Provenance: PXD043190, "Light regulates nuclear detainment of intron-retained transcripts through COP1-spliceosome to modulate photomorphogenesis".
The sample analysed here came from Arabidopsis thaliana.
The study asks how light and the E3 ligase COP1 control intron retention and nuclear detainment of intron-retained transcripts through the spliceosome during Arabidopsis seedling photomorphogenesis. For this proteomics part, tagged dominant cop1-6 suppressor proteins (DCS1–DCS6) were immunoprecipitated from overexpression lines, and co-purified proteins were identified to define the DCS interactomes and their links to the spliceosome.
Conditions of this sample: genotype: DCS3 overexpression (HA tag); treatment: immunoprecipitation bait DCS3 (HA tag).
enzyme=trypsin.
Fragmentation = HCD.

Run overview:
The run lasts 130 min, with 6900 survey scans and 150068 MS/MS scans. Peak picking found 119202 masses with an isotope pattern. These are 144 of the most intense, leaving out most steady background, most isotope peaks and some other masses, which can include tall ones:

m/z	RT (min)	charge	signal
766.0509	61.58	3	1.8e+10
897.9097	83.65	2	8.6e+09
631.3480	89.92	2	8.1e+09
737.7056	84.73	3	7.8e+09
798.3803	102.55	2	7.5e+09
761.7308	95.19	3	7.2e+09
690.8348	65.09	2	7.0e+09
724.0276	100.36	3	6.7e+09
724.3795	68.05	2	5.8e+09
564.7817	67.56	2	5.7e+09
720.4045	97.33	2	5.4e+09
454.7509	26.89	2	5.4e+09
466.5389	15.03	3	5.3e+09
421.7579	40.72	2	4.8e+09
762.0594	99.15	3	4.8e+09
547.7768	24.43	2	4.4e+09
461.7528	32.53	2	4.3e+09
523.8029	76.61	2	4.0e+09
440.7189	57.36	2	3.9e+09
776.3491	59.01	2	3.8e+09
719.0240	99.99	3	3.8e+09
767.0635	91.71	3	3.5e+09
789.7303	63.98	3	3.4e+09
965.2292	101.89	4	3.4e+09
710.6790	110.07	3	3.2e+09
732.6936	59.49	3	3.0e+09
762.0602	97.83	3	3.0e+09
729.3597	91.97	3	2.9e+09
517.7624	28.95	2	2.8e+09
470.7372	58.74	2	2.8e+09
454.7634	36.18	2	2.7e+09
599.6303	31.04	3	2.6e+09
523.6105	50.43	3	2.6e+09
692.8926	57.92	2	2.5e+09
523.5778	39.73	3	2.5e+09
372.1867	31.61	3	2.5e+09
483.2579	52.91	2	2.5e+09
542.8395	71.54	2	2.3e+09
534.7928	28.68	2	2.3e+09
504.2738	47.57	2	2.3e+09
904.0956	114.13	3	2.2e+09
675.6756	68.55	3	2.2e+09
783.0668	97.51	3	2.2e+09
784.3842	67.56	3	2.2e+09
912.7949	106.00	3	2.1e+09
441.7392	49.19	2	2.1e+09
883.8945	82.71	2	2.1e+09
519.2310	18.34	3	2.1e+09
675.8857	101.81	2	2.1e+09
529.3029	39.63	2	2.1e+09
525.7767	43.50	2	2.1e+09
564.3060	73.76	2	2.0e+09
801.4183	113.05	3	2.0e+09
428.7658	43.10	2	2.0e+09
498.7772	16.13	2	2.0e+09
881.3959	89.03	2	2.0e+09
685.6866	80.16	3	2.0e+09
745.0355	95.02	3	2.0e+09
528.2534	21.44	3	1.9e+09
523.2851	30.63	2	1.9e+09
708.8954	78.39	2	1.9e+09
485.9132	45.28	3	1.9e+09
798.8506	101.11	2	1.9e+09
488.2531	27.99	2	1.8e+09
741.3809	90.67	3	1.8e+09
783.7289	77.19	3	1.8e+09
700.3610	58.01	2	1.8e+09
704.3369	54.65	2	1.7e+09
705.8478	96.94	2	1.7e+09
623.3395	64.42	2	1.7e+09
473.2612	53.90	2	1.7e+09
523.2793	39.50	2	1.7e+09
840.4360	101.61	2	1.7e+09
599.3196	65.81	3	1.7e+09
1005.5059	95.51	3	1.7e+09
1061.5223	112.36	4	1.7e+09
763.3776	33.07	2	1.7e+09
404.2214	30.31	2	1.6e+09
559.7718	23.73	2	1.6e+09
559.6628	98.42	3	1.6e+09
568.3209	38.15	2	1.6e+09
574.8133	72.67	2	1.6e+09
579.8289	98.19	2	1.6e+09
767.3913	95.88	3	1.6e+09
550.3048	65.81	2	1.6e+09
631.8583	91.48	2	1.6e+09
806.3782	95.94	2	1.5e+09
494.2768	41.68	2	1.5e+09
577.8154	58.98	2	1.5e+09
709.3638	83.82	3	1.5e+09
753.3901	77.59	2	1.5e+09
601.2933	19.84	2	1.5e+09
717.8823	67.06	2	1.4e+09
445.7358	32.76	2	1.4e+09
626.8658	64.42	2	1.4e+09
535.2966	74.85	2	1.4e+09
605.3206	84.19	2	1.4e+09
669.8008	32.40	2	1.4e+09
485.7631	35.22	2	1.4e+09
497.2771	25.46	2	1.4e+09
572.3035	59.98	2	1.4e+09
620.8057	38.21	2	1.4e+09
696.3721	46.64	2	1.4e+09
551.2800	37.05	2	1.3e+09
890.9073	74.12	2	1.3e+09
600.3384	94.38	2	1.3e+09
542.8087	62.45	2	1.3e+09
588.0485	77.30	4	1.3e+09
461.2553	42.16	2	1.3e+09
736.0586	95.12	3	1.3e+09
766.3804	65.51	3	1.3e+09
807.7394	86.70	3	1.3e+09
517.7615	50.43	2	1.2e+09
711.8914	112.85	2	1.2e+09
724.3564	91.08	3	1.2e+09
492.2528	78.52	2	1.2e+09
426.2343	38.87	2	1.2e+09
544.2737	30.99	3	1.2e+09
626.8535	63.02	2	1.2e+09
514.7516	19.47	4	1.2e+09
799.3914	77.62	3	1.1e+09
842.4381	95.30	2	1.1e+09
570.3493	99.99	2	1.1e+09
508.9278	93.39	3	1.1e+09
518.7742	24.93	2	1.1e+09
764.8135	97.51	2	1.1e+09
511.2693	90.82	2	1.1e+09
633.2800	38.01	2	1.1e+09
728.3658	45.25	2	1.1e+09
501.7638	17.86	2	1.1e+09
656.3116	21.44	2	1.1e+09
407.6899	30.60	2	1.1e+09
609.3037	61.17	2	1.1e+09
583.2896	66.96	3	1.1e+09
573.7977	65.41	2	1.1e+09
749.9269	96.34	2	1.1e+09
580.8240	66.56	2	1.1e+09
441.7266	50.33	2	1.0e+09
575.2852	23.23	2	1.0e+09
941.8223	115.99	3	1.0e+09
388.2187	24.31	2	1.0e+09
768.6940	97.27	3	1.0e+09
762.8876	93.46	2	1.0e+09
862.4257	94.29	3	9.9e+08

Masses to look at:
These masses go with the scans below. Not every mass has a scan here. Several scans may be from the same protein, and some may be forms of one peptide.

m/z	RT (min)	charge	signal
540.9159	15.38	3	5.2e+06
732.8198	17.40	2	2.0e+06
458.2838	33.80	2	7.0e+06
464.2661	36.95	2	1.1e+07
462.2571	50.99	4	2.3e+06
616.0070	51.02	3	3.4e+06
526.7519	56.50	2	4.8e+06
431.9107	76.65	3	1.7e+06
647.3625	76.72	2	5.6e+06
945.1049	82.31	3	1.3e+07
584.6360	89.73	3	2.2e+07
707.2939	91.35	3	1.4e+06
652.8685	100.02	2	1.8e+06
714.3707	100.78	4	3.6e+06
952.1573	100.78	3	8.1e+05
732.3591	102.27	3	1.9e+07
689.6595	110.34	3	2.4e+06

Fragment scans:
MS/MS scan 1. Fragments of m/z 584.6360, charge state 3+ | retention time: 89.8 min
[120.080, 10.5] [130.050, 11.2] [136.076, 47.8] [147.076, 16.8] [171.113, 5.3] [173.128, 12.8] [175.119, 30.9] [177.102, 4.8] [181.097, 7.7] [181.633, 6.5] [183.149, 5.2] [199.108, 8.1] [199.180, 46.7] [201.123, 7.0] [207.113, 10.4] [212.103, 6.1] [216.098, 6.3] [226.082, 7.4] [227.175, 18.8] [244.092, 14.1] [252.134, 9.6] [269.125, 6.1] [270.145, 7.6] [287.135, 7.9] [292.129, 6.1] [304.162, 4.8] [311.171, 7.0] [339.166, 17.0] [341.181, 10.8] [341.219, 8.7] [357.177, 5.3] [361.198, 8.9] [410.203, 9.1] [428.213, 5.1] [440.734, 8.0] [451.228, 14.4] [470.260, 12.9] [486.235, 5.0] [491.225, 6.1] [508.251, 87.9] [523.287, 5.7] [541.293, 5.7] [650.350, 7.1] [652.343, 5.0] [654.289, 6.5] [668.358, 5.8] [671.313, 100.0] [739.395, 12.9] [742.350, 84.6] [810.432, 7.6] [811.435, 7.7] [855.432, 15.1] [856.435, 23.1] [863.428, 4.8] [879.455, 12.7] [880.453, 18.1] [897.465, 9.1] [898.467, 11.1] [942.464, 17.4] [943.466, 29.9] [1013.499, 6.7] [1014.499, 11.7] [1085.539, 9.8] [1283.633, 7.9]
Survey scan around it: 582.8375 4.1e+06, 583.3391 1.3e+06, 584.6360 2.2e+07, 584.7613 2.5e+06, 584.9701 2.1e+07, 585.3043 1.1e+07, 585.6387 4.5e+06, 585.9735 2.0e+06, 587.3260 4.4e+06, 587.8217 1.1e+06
Matched peaks:
175.12 → y1
304.16 → y2
451.23 → y3
508.25 → y4
671.31 → y5
742.35 → y6
855.43 → y7
942.46 → y8
1013.50 → y9
227.18 → b2
341.22 → b3
470.26 → b4
668.36 → b6
739.40 → b7
810.43 → b8
897.47 → b9
287.14 → y2-17
491.23 → y4-17
654.29 → y5-17
650.35 → b6-18
879.46 → b9-18
199.18 → a2
171.11 → PT-28 internal
173.13 → SL-28 internal
181.10 → PT-18 internal
199.11 → PT internal
201.12 → SL internal
216.10 → NE-28 internal
226.08 → NE-18 internal
244.09 → NE internal
252.13 → PTA-18 internal
270.15 → PTA internal
292.13 → AYG internal
339.17 → INE-18 internal
341.18 → PTAA internal
357.18 → INE internal
428.21 → PTAAS internal
541.29 → PTAASL internal
120.08 → imm. F
136.08 → imm. Y
811.44 → b8 M+1
Candidate sequences: {"IINEPTAASLAYGFER": "99%"}
Source protein: Heat shock 70 kDa protein 7, chloroplastic (HSP70-7, Q9LTX9)

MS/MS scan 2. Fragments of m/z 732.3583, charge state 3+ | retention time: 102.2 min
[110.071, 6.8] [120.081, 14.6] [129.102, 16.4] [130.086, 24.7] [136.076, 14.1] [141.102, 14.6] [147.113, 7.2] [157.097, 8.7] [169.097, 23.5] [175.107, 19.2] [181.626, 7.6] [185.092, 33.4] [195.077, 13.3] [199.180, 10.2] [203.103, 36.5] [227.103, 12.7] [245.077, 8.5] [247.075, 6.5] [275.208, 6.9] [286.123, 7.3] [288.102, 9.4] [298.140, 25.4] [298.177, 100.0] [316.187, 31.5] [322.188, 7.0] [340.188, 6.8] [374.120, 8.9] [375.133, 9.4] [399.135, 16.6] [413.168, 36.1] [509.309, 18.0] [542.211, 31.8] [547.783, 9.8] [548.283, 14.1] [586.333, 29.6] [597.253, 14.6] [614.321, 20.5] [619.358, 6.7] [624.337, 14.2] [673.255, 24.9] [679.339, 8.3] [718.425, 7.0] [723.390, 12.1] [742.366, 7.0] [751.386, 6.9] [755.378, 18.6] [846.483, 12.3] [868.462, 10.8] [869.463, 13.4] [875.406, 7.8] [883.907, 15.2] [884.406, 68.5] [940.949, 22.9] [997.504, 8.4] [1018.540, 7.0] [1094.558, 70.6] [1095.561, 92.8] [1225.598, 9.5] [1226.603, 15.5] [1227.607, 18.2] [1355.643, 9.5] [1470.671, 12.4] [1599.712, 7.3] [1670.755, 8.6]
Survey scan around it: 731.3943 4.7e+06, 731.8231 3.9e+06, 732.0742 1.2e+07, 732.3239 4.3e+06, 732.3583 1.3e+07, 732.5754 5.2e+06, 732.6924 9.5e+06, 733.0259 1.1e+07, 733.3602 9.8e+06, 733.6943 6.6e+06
Matched peaks:
147.11 → y1
275.21 → y2
509.31 → y4
624.34 → y5
755.38 → y6
868.46 → y7
997.50 → y8
1094.56 → y9
547.78 → y9^2
1225.60 → y10
883.91 → y15^2
203.10 → b2
316.19 → b3
129.10 → y1-18
130.09 → y1-17
185.09 → b2-18
298.18 → b3-18
175.11 → a2
298.14 → PAE internal
340.19 → PEI internal
374.12 → EDE internal
413.17 → PAED internal
542.21 → PAEDE internal
673.26 → PAEDEM internal
120.08 → imm. F
1095.56 → y9 M+1
Candidate sequences: {"TTILPAEDEMPEIMDSFKK": "99%"}
Source protein: Glutamate--glyoxylate aminotransferase 1 (GGAT1, Q9LR30)

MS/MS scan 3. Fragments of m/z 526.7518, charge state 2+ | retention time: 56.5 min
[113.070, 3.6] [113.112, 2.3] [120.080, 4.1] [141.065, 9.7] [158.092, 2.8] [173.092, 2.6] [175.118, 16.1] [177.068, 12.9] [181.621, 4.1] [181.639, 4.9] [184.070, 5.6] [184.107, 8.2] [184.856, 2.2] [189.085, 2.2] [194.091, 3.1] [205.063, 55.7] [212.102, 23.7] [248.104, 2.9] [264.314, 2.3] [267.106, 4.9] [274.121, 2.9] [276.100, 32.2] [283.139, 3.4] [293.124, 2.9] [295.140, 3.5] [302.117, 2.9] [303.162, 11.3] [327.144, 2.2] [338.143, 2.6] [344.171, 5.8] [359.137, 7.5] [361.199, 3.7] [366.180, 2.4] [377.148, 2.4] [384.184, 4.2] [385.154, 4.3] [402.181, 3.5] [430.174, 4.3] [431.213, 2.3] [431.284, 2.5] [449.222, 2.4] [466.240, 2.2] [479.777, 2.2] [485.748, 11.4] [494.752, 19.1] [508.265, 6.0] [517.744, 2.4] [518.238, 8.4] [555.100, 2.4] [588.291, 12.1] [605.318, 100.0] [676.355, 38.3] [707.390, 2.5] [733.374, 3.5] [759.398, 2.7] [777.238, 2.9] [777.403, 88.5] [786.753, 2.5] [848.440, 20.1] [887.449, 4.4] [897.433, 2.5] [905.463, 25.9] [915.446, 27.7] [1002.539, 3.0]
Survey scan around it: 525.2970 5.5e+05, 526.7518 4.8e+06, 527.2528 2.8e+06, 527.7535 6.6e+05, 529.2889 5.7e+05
Matched peaks:
175.12 → y1
361.20 → y2
508.27 → y3
605.32 → y4
303.16 → y4^2
676.36 → y5
777.40 → y6
848.44 → y7
905.46 → y8
205.06 → b2
276.10 → b3
377.15 → b4
158.09 → y1-17
344.17 → y2-17
588.29 → y4-17
759.40 → y6-18
887.45 → y8-18
141.07 → b2-64
212.10 → b3-64
359.14 → b4-18
384.18 → b5-64
430.17 → b5-18
177.07 → a2
248.10 → a3
494.75 → precursor-64^2
517.74 → precursor-18^2
518.24 → precursor-17^2
173.09 → AT internal
120.08 → imm. F
Candidate sequences: {"M[Oxidation]GATAPFWR": "99%"}
Source protein: Acetolactate synthase small subunit 1, chloroplastic (AHASS1, Q93YZ7)

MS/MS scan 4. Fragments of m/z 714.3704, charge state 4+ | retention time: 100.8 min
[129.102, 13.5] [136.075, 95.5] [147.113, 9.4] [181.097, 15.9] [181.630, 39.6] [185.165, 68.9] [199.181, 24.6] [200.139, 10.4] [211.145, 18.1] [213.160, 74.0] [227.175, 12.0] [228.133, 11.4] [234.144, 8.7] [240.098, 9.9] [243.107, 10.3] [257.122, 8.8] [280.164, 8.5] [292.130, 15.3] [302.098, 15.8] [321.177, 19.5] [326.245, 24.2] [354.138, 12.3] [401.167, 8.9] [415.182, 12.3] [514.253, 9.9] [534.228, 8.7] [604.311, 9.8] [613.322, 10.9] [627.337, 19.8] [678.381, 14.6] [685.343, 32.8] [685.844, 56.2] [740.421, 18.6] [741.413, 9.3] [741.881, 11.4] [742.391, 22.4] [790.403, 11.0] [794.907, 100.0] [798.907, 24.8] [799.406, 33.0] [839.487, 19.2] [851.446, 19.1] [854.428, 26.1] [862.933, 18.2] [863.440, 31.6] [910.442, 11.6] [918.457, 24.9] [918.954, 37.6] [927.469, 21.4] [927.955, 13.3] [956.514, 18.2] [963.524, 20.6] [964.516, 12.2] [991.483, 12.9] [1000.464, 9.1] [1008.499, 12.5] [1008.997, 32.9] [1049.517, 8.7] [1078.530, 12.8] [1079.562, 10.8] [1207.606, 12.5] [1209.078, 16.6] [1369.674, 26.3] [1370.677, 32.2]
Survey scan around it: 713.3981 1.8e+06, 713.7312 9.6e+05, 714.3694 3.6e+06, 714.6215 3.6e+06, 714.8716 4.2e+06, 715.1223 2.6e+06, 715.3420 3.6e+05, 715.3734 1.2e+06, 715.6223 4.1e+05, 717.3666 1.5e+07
Matched peaks:
147.11 → y1
234.14 → y2
321.18 → y3
678.38 → y6
963.52 → y8
1369.67 → y11
685.34 → y11^2
741.88 → y12^2
798.91 → y13^2
862.93 → y14^2
1008.50 → y16^2
213.16 → b2
326.25 → b3
740.42 → b7
839.49 → b8
129.10 → y1-18
854.43 → y14-17^2
918.46 → y15-17^2
1049.52 → y17-17^2
185.17 → a2
199.18 → LL-28 internal
200.14 → NI-28 internal
227.18 → LL internal
228.13 → NI internal
243.11 → QN internal
257.12 → QQ internal
292.13 → YQ internal
302.10 → GDE internal
401.17 → GDEV internal
415.18 → LGDE internal
534.23 → YQQN internal
136.08 → imm. Y
799.41 → y13^2 M+1
863.44 → y14^2 M+1
918.95 → y15-17^2 M+1
1370.68 → y11 M+1
Candidate sequences: {"LVLLGDEVYQQNIYQDERPFISSK": "99%"}
Source protein: Glutamate--glyoxylate aminotransferase 1 (GGAT1, Q9LR30) (or a close relative)

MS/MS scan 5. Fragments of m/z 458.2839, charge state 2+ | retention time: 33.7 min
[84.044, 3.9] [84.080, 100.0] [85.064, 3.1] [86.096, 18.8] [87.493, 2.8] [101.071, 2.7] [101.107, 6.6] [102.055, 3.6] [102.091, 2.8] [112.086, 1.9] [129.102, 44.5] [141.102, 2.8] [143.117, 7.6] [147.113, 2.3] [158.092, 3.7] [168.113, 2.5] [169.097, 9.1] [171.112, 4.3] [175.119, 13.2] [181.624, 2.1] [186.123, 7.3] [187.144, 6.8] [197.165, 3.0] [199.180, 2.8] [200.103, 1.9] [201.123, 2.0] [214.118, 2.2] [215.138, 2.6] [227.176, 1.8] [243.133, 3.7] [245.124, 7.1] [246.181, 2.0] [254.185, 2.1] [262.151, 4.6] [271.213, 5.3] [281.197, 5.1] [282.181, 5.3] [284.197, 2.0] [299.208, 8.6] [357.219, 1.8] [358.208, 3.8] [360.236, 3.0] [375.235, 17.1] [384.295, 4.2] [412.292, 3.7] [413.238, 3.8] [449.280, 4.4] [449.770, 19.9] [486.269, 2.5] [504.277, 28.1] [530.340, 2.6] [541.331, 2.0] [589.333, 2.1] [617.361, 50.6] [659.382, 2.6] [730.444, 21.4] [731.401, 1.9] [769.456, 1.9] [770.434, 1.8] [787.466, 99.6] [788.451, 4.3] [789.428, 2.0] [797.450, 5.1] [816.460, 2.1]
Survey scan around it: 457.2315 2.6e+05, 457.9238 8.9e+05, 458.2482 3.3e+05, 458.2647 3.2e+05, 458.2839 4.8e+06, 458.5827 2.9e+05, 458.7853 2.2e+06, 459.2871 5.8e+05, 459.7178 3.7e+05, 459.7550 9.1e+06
Matched peaks:
175.12 → y1
375.24 → y3
504.28 → y4
617.36 → y5
730.44 → y6
787.47 → y7
186.12 → b2
299.21 → b3
412.29 → b4
541.33 → b5
158.09 → y1-17
358.21 → y3-17
486.27 → y4-18
769.46 → y7-18
770.43 → y7-17
168.11 → b2-18
169.10 → b2-17
281.20 → b3-18
282.18 → b3-17
101.11 → a1
271.21 → a3
384.30 → a4
449.28 → precursor-18^2
449.77 → precursor-17^2
143.12 → GI-28 internal
171.11 → GI internal
199.18 → IL-28 internal
201.12 → SL internal
215.14 → LE-28 internal
227.18 → IL internal
243.13 → LE internal
284.20 → GIL internal
413.24 → GILE internal
84.04 → imm. E-18
84.08 → imm. K-17
86.10 → imm. L/I
102.06 → imm. E
112.09 → imm. R-17
Candidate sequences: {"KGILESLR": "95%"}
Source protein: Glutamate--glyoxylate aminotransferase 1 (GGAT1, Q9LR30) (or a close relative)

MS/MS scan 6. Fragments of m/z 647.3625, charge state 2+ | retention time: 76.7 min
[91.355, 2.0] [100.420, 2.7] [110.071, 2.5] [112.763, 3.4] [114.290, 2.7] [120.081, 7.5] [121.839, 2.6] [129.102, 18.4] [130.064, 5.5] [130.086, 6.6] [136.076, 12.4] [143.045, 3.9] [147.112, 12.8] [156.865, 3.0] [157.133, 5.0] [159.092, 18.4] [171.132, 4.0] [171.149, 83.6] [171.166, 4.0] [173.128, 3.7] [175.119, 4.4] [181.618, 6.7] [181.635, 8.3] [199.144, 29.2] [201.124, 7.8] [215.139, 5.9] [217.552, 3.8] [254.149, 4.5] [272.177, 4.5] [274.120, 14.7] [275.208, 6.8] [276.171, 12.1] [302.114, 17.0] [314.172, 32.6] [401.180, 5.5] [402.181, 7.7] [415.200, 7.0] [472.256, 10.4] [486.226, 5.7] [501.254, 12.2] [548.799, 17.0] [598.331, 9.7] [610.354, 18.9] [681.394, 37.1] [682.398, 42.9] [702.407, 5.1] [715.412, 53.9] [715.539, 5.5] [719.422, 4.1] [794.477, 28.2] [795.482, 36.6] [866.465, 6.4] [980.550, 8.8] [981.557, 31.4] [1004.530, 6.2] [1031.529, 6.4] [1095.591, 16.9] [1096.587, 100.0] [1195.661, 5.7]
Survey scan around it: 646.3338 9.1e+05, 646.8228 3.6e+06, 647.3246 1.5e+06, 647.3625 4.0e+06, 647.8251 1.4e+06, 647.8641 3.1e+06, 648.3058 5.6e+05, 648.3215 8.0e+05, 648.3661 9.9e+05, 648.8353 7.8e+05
Matched peaks:
147.11 → y1
275.21 → y2
610.35 → y5
681.39 → y6
794.48 → y7
980.55 → y8
1095.59 → y9
199.14 → b2
314.17 → b3
129.10 → y1-18
130.09 → y1-17
171.15 → a2
401.18 → VDW internal
415.20 → DWL internal
120.08 → imm. F
159.09 → imm. W
Candidate sequences: {"VVDWLASTFKK": "99%"}
Source protein: Heat shock 70 kDa protein 7, chloroplastic (HSP70-7, Q9LTX9)

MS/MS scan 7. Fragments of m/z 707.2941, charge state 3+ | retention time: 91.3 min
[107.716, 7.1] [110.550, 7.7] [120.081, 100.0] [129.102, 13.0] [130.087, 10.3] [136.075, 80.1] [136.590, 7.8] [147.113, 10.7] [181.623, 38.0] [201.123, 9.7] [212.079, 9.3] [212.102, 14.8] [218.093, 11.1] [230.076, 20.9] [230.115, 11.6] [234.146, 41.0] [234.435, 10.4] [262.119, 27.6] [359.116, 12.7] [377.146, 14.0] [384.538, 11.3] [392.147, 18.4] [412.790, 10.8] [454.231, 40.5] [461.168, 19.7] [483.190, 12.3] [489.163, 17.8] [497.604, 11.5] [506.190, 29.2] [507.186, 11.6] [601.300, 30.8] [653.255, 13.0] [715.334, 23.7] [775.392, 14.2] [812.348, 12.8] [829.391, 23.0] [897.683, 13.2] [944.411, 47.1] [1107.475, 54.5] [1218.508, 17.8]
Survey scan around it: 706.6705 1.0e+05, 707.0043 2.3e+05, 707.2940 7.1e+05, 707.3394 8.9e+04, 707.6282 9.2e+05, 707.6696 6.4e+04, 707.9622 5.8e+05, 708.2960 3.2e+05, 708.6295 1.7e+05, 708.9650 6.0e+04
Matched peaks:
147.11 → y1
234.15 → y2
454.23 → y4
601.30 → y5
829.39 → y7
944.41 → y8
1107.48 → y9
262.12 → b2
377.15 → b3
506.19 → b4
653.26 → b5
129.10 → y1-18
130.09 → y1-17
1218.51 → y10-17
489.16 → b4-17
212.10 → TQ-18 internal
230.08 → ND internal
230.12 → TQ internal
392.15 → DEF internal
507.19 → YDNN internal
120.08 → imm. F
136.08 → imm. Y
Candidate sequences: {"FNDEFMTQYDNNFGYSK": "99%"}
Source protein: Glutamate--glyoxylate aminotransferase 1 (GGAT1, Q9LR30)

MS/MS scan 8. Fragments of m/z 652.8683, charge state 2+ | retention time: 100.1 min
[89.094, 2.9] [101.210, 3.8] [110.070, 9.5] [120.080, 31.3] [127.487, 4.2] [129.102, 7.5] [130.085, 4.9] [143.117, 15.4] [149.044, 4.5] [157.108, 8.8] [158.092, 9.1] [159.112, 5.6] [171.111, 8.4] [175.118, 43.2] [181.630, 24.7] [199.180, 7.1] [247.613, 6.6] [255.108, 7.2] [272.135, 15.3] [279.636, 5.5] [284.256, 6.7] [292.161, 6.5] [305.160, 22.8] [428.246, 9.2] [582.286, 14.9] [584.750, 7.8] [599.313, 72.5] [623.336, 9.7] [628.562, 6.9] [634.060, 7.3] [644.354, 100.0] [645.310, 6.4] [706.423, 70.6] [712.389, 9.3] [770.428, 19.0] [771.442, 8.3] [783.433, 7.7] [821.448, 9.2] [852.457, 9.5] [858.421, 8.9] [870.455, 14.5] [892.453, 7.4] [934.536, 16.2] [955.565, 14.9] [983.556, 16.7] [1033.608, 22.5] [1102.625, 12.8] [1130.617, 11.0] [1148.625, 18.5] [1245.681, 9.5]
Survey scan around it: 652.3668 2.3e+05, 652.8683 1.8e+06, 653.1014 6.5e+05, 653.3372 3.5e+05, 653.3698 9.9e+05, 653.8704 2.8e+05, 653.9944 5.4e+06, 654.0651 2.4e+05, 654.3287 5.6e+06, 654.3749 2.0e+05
Matched peaks:
175.12 → y1
706.42 → y6
821.45 → y7
934.54 → y8
1033.61 → y9
1148.63 → y10
272.14 → b2
599.31 → b5
712.39 → b6
783.43 → b7
870.46 → b8
983.56 → b9
1130.62 → b10
157.11 → y1-18
158.09 → y1-17
305.16 → y2-17
255.11 → b2-17
582.29 → b5-17
852.46 → b8-18
1102.63 → a10
644.35 → precursor-17^2
120.08 → imm. F
Candidate sequences: {"RDVLDIASIFR": "99%"}
Source protein: Acetolactate synthase small subunit 1, chloroplastic (AHASS1, Q93YZ7)

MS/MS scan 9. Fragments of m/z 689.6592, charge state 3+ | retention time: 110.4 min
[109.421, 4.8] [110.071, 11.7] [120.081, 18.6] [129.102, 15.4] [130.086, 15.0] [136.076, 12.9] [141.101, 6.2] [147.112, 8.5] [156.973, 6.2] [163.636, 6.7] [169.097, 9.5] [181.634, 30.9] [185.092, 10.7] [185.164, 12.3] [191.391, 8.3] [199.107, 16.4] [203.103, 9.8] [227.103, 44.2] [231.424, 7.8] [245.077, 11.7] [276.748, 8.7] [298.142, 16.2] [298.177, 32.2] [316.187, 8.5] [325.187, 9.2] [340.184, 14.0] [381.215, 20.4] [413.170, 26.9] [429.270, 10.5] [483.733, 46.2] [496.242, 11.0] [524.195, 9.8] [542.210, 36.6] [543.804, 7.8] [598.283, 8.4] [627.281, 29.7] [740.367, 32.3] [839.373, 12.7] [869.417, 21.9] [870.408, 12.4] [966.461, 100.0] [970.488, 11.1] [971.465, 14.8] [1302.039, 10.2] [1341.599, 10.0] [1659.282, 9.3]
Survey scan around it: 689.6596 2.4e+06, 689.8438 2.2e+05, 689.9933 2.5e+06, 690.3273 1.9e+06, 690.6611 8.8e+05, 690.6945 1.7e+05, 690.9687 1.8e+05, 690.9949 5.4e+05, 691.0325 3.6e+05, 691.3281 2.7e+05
Against scan 2, this peptide measures about 128.10 Da lighter. Recurring here: that scan's b2, b3 and y1. Shifted by that mass: scan 2's y4 to 381.22 (y3 here), y5 to 496.24 (y4 here), y6 to 627.28 (y5 here), y7 to 740.37 (y6 here), y8 to 869.42 (y7 here).
Matched peaks:
147.11 → y1
381.22 → y3
496.24 → y4
627.28 → y5
740.37 → y6
869.42 → y7
966.46 → y8
483.73 → y8^2
203.10 → b2
316.19 → b3
429.27 → b4
970.49 → b9
129.10 → y1-18
130.09 → y1-17
185.09 → b2-18
298.18 → b3-18
141.10 → PA-28 internal
169.10 → PA internal
199.11 → PE-28 internal
227.10 → PE internal
245.08 → ED internal
298.14 → PAE internal
340.18 → PEI internal
413.17 → PAED internal
542.21 → PAEDE internal
120.08 → imm. F
Candidate sequences: {"TTILPAEDEMPEIMDSFK": "99%"}
Source protein: Glutamate--glyoxylate aminotransferase 1 (GGAT1, Q9LR30)

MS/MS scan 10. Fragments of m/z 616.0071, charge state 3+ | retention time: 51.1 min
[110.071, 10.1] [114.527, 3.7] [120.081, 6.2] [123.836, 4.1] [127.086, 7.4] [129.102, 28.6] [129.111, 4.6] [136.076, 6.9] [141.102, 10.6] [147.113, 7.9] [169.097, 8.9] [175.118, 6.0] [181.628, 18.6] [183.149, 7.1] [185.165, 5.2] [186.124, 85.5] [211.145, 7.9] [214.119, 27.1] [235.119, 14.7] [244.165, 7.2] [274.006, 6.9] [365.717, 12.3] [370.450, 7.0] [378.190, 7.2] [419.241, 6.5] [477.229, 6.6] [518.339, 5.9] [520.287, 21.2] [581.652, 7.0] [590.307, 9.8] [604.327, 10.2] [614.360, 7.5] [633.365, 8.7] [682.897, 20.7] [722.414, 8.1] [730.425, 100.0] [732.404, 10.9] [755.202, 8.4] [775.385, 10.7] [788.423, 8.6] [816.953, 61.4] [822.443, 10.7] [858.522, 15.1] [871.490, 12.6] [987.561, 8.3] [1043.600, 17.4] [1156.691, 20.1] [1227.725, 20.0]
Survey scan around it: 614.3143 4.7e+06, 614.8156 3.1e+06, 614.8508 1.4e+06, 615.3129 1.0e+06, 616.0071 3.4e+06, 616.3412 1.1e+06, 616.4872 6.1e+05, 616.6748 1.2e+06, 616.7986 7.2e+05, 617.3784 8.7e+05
Matched peaks:
175.12 → y1
419.24 → y3
520.29 → y4
633.37 → y5
730.43 → y6
365.72 → y6^2
858.52 → y7
1043.60 → y9
1156.69 → y10
1227.73 → y11
614.36 → y11^2
682.90 → y12^2
816.95 → y15^2
214.12 → b2
722.41 → y13-18^2
186.12 → a2
183.15 → PL-28 internal
211.15 → PL internal
235.12 → PH internal
110.07 → imm. H
120.08 → imm. F
Candidate sequences: {"NVGNPHALGQKPLTFPR": "99%"}
Source protein: Glutamate--glyoxylate aminotransferase 1 (GGAT1, Q9LR30) (or a close relative)

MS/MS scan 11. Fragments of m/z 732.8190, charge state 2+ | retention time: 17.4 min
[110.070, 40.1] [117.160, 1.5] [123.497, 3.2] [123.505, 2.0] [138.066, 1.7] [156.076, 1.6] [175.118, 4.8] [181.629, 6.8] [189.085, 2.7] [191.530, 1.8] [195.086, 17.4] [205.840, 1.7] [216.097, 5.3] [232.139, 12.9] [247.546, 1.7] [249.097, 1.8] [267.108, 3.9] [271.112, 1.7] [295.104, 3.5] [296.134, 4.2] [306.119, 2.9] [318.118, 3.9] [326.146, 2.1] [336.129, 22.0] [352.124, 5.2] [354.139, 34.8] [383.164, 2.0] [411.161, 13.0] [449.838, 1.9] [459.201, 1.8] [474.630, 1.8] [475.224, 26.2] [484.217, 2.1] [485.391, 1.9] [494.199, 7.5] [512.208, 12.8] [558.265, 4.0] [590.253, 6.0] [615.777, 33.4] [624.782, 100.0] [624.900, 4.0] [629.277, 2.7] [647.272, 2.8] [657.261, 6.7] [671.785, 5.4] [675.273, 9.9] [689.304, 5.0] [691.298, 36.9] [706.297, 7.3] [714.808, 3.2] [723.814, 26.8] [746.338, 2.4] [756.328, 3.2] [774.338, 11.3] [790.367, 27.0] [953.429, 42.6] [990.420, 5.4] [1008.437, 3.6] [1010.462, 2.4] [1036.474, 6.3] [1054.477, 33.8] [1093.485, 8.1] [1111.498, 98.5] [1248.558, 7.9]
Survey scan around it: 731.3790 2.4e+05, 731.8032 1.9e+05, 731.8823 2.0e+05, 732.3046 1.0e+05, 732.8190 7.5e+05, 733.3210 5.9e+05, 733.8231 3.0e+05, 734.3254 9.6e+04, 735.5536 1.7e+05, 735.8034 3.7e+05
Matched peaks:
175.12 → y1
232.14 → y2
475.22 → y4
590.25 → y5
691.30 → y6
790.37 → y7
953.43 → y8
1054.48 → y9
1111.50 → y10
1248.56 → y11
624.78 → y11^2
689.30 → y12^2
354.14 → b3
411.16 → b4
512.21 → b5
675.27 → b6
774.34 → b7
990.42 → b9
1036.47 → y9-18
1093.49 → y10-18
615.78 → y11-18^2
336.13 → b3-18
494.20 → b5-18
657.26 → b6-18
756.33 → b7-18
189.09 → a2
326.15 → a3
383.16 → a4
484.22 → a5
647.27 → a6
723.81 → precursor-18^2
195.09 → HG internal
249.10 → EH-18 internal
267.11 → EH internal
296.13 → HGT internal
459.20 → HGTY internal
110.07 → imm. H
Candidate sequences: {"SEHGTYVTDNEGR": "99%"}
Source protein: Zeaxanthin epoxidase, chloroplastic (ZEP, Q9FGC7)

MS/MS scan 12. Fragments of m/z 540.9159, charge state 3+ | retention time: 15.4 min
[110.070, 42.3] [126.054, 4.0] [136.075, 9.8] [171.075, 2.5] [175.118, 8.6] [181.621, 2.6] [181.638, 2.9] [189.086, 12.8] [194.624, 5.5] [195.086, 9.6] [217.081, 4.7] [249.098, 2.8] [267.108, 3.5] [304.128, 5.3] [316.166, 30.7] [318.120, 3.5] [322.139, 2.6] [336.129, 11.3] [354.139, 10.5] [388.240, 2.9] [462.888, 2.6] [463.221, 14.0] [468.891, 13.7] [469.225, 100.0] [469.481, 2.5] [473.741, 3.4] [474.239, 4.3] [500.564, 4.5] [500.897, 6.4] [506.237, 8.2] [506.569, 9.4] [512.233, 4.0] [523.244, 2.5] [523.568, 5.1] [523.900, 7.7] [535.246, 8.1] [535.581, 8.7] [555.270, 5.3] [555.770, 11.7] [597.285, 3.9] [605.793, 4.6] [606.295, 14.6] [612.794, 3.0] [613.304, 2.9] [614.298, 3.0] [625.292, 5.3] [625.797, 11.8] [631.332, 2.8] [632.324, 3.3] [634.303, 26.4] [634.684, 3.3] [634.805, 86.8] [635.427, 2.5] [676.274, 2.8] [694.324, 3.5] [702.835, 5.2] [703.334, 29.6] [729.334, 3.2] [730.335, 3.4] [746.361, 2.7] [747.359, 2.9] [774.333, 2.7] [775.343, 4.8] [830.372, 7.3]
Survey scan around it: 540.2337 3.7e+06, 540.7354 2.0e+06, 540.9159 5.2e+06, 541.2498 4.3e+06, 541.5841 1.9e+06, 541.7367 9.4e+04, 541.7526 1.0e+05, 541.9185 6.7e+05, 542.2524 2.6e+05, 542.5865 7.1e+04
Against scan 11, the neutral mass is about 156.10 Da heavier. Recurring here: that scan's b3, b7 and y1. Shifted by that mass, divided by the ion's charge: that scan's y2 to 388.24 (y3 here), y4 to 631.33 (y5 here), y5 to 746.36 (y6 here), y11^2 to 702.84 (y12^2 here).
Matched peaks:
175.12 → y1
388.24 → y3
194.62 → y3^2
631.33 → y5
316.17 → y5^2
746.36 → y6
473.74 → y8^2
555.27 → y9^2
605.79 → y10^2
634.30 → y11^2
702.84 → y12^2
468.89 → y12^3
217.08 → b2
354.14 → b3
774.33 → b7
614.30 → y5-17
729.33 → y6-17
830.37 → y7-17
597.29 → y10-17^2
625.29 → y11-18^2
625.80 → y11-17^2
694.32 → y12-17^2
336.13 → b3-18
189.09 → a2
535.25 → precursor-17^3
304.13 → GTY-18 internal
322.14 → GTY internal
110.07 → imm. H
136.08 → imm. Y
535.58 → precursor-17^3 M+1
Candidate sequences: {"SEHGTYVTDNEGRR": "99%"}
Source protein: Zeaxanthin epoxidase, chloroplastic (ZEP, Q9FGC7)

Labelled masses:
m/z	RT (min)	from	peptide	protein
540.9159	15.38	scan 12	SEHGTYVTDNEGRR	ZEP
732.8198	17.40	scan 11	SEHGTYVTDNEGR	ZEP
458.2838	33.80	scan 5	KGILESLR	GGAT1 (or a close relative)
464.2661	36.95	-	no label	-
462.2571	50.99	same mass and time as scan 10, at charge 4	NVGNPHALGQKPLTFPR	GGAT1 (or a close relative)
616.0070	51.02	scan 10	NVGNPHALGQKPLTFPR	GGAT1 (or a close relative)
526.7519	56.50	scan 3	M[Oxidation]GATAPFWR	AHASS1
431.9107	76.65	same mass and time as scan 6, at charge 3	VVDWLASTFKK	HSP70-7
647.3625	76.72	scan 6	VVDWLASTFKK	HSP70-7
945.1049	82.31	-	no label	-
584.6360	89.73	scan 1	IINEPTAASLAYGFER	HSP70-7
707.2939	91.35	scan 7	FNDEFMTQYDNNFGYSK	GGAT1
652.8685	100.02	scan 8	RDVLDIASIFR	AHASS1
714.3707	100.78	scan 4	LVLLGDEVYQQNIYQDERPFISSK	GGAT1 (or a close relative)
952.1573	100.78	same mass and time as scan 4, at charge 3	LVLLGDEVYQQNIYQDERPFISSK	GGAT1 (or a close relative)
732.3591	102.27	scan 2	TTILPAEDEMPEIMDSFKK	GGAT1
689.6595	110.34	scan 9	TTILPAEDEMPEIMDSFK	GGAT1

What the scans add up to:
- Scans 1 and 6: 2 peptides of Heat shock 70 kDa protein 7, chloroplastic (HSP70-7, Q9LTX9). These scans cover residues 244-259 and 307-317 of its 718 residues.
- Scans 2, 4, 5, 7, 9 and 10: 6 peptides of Glutamate--glyoxylate aminotransferase 1 (GGAT1, Q9LR30). These scans cover residues 44-60, 244-267, 357-364 and 445-480 of its 481 residues. 3 of the peptides could also come from a close relative.
- Scans 3 and 8: 2 peptides of Acetolactate synthase small subunit 1, chloroplastic (AHASS1, Q93YZ7). These scans cover residues 241-249 and 416-426 of its 491 residues.
- Scans 11 and 12: 2 peptides of Zeaxanthin epoxidase, chloroplastic (ZEP, Q9FGC7). These scans cover residues 601-614 of its 667 residues.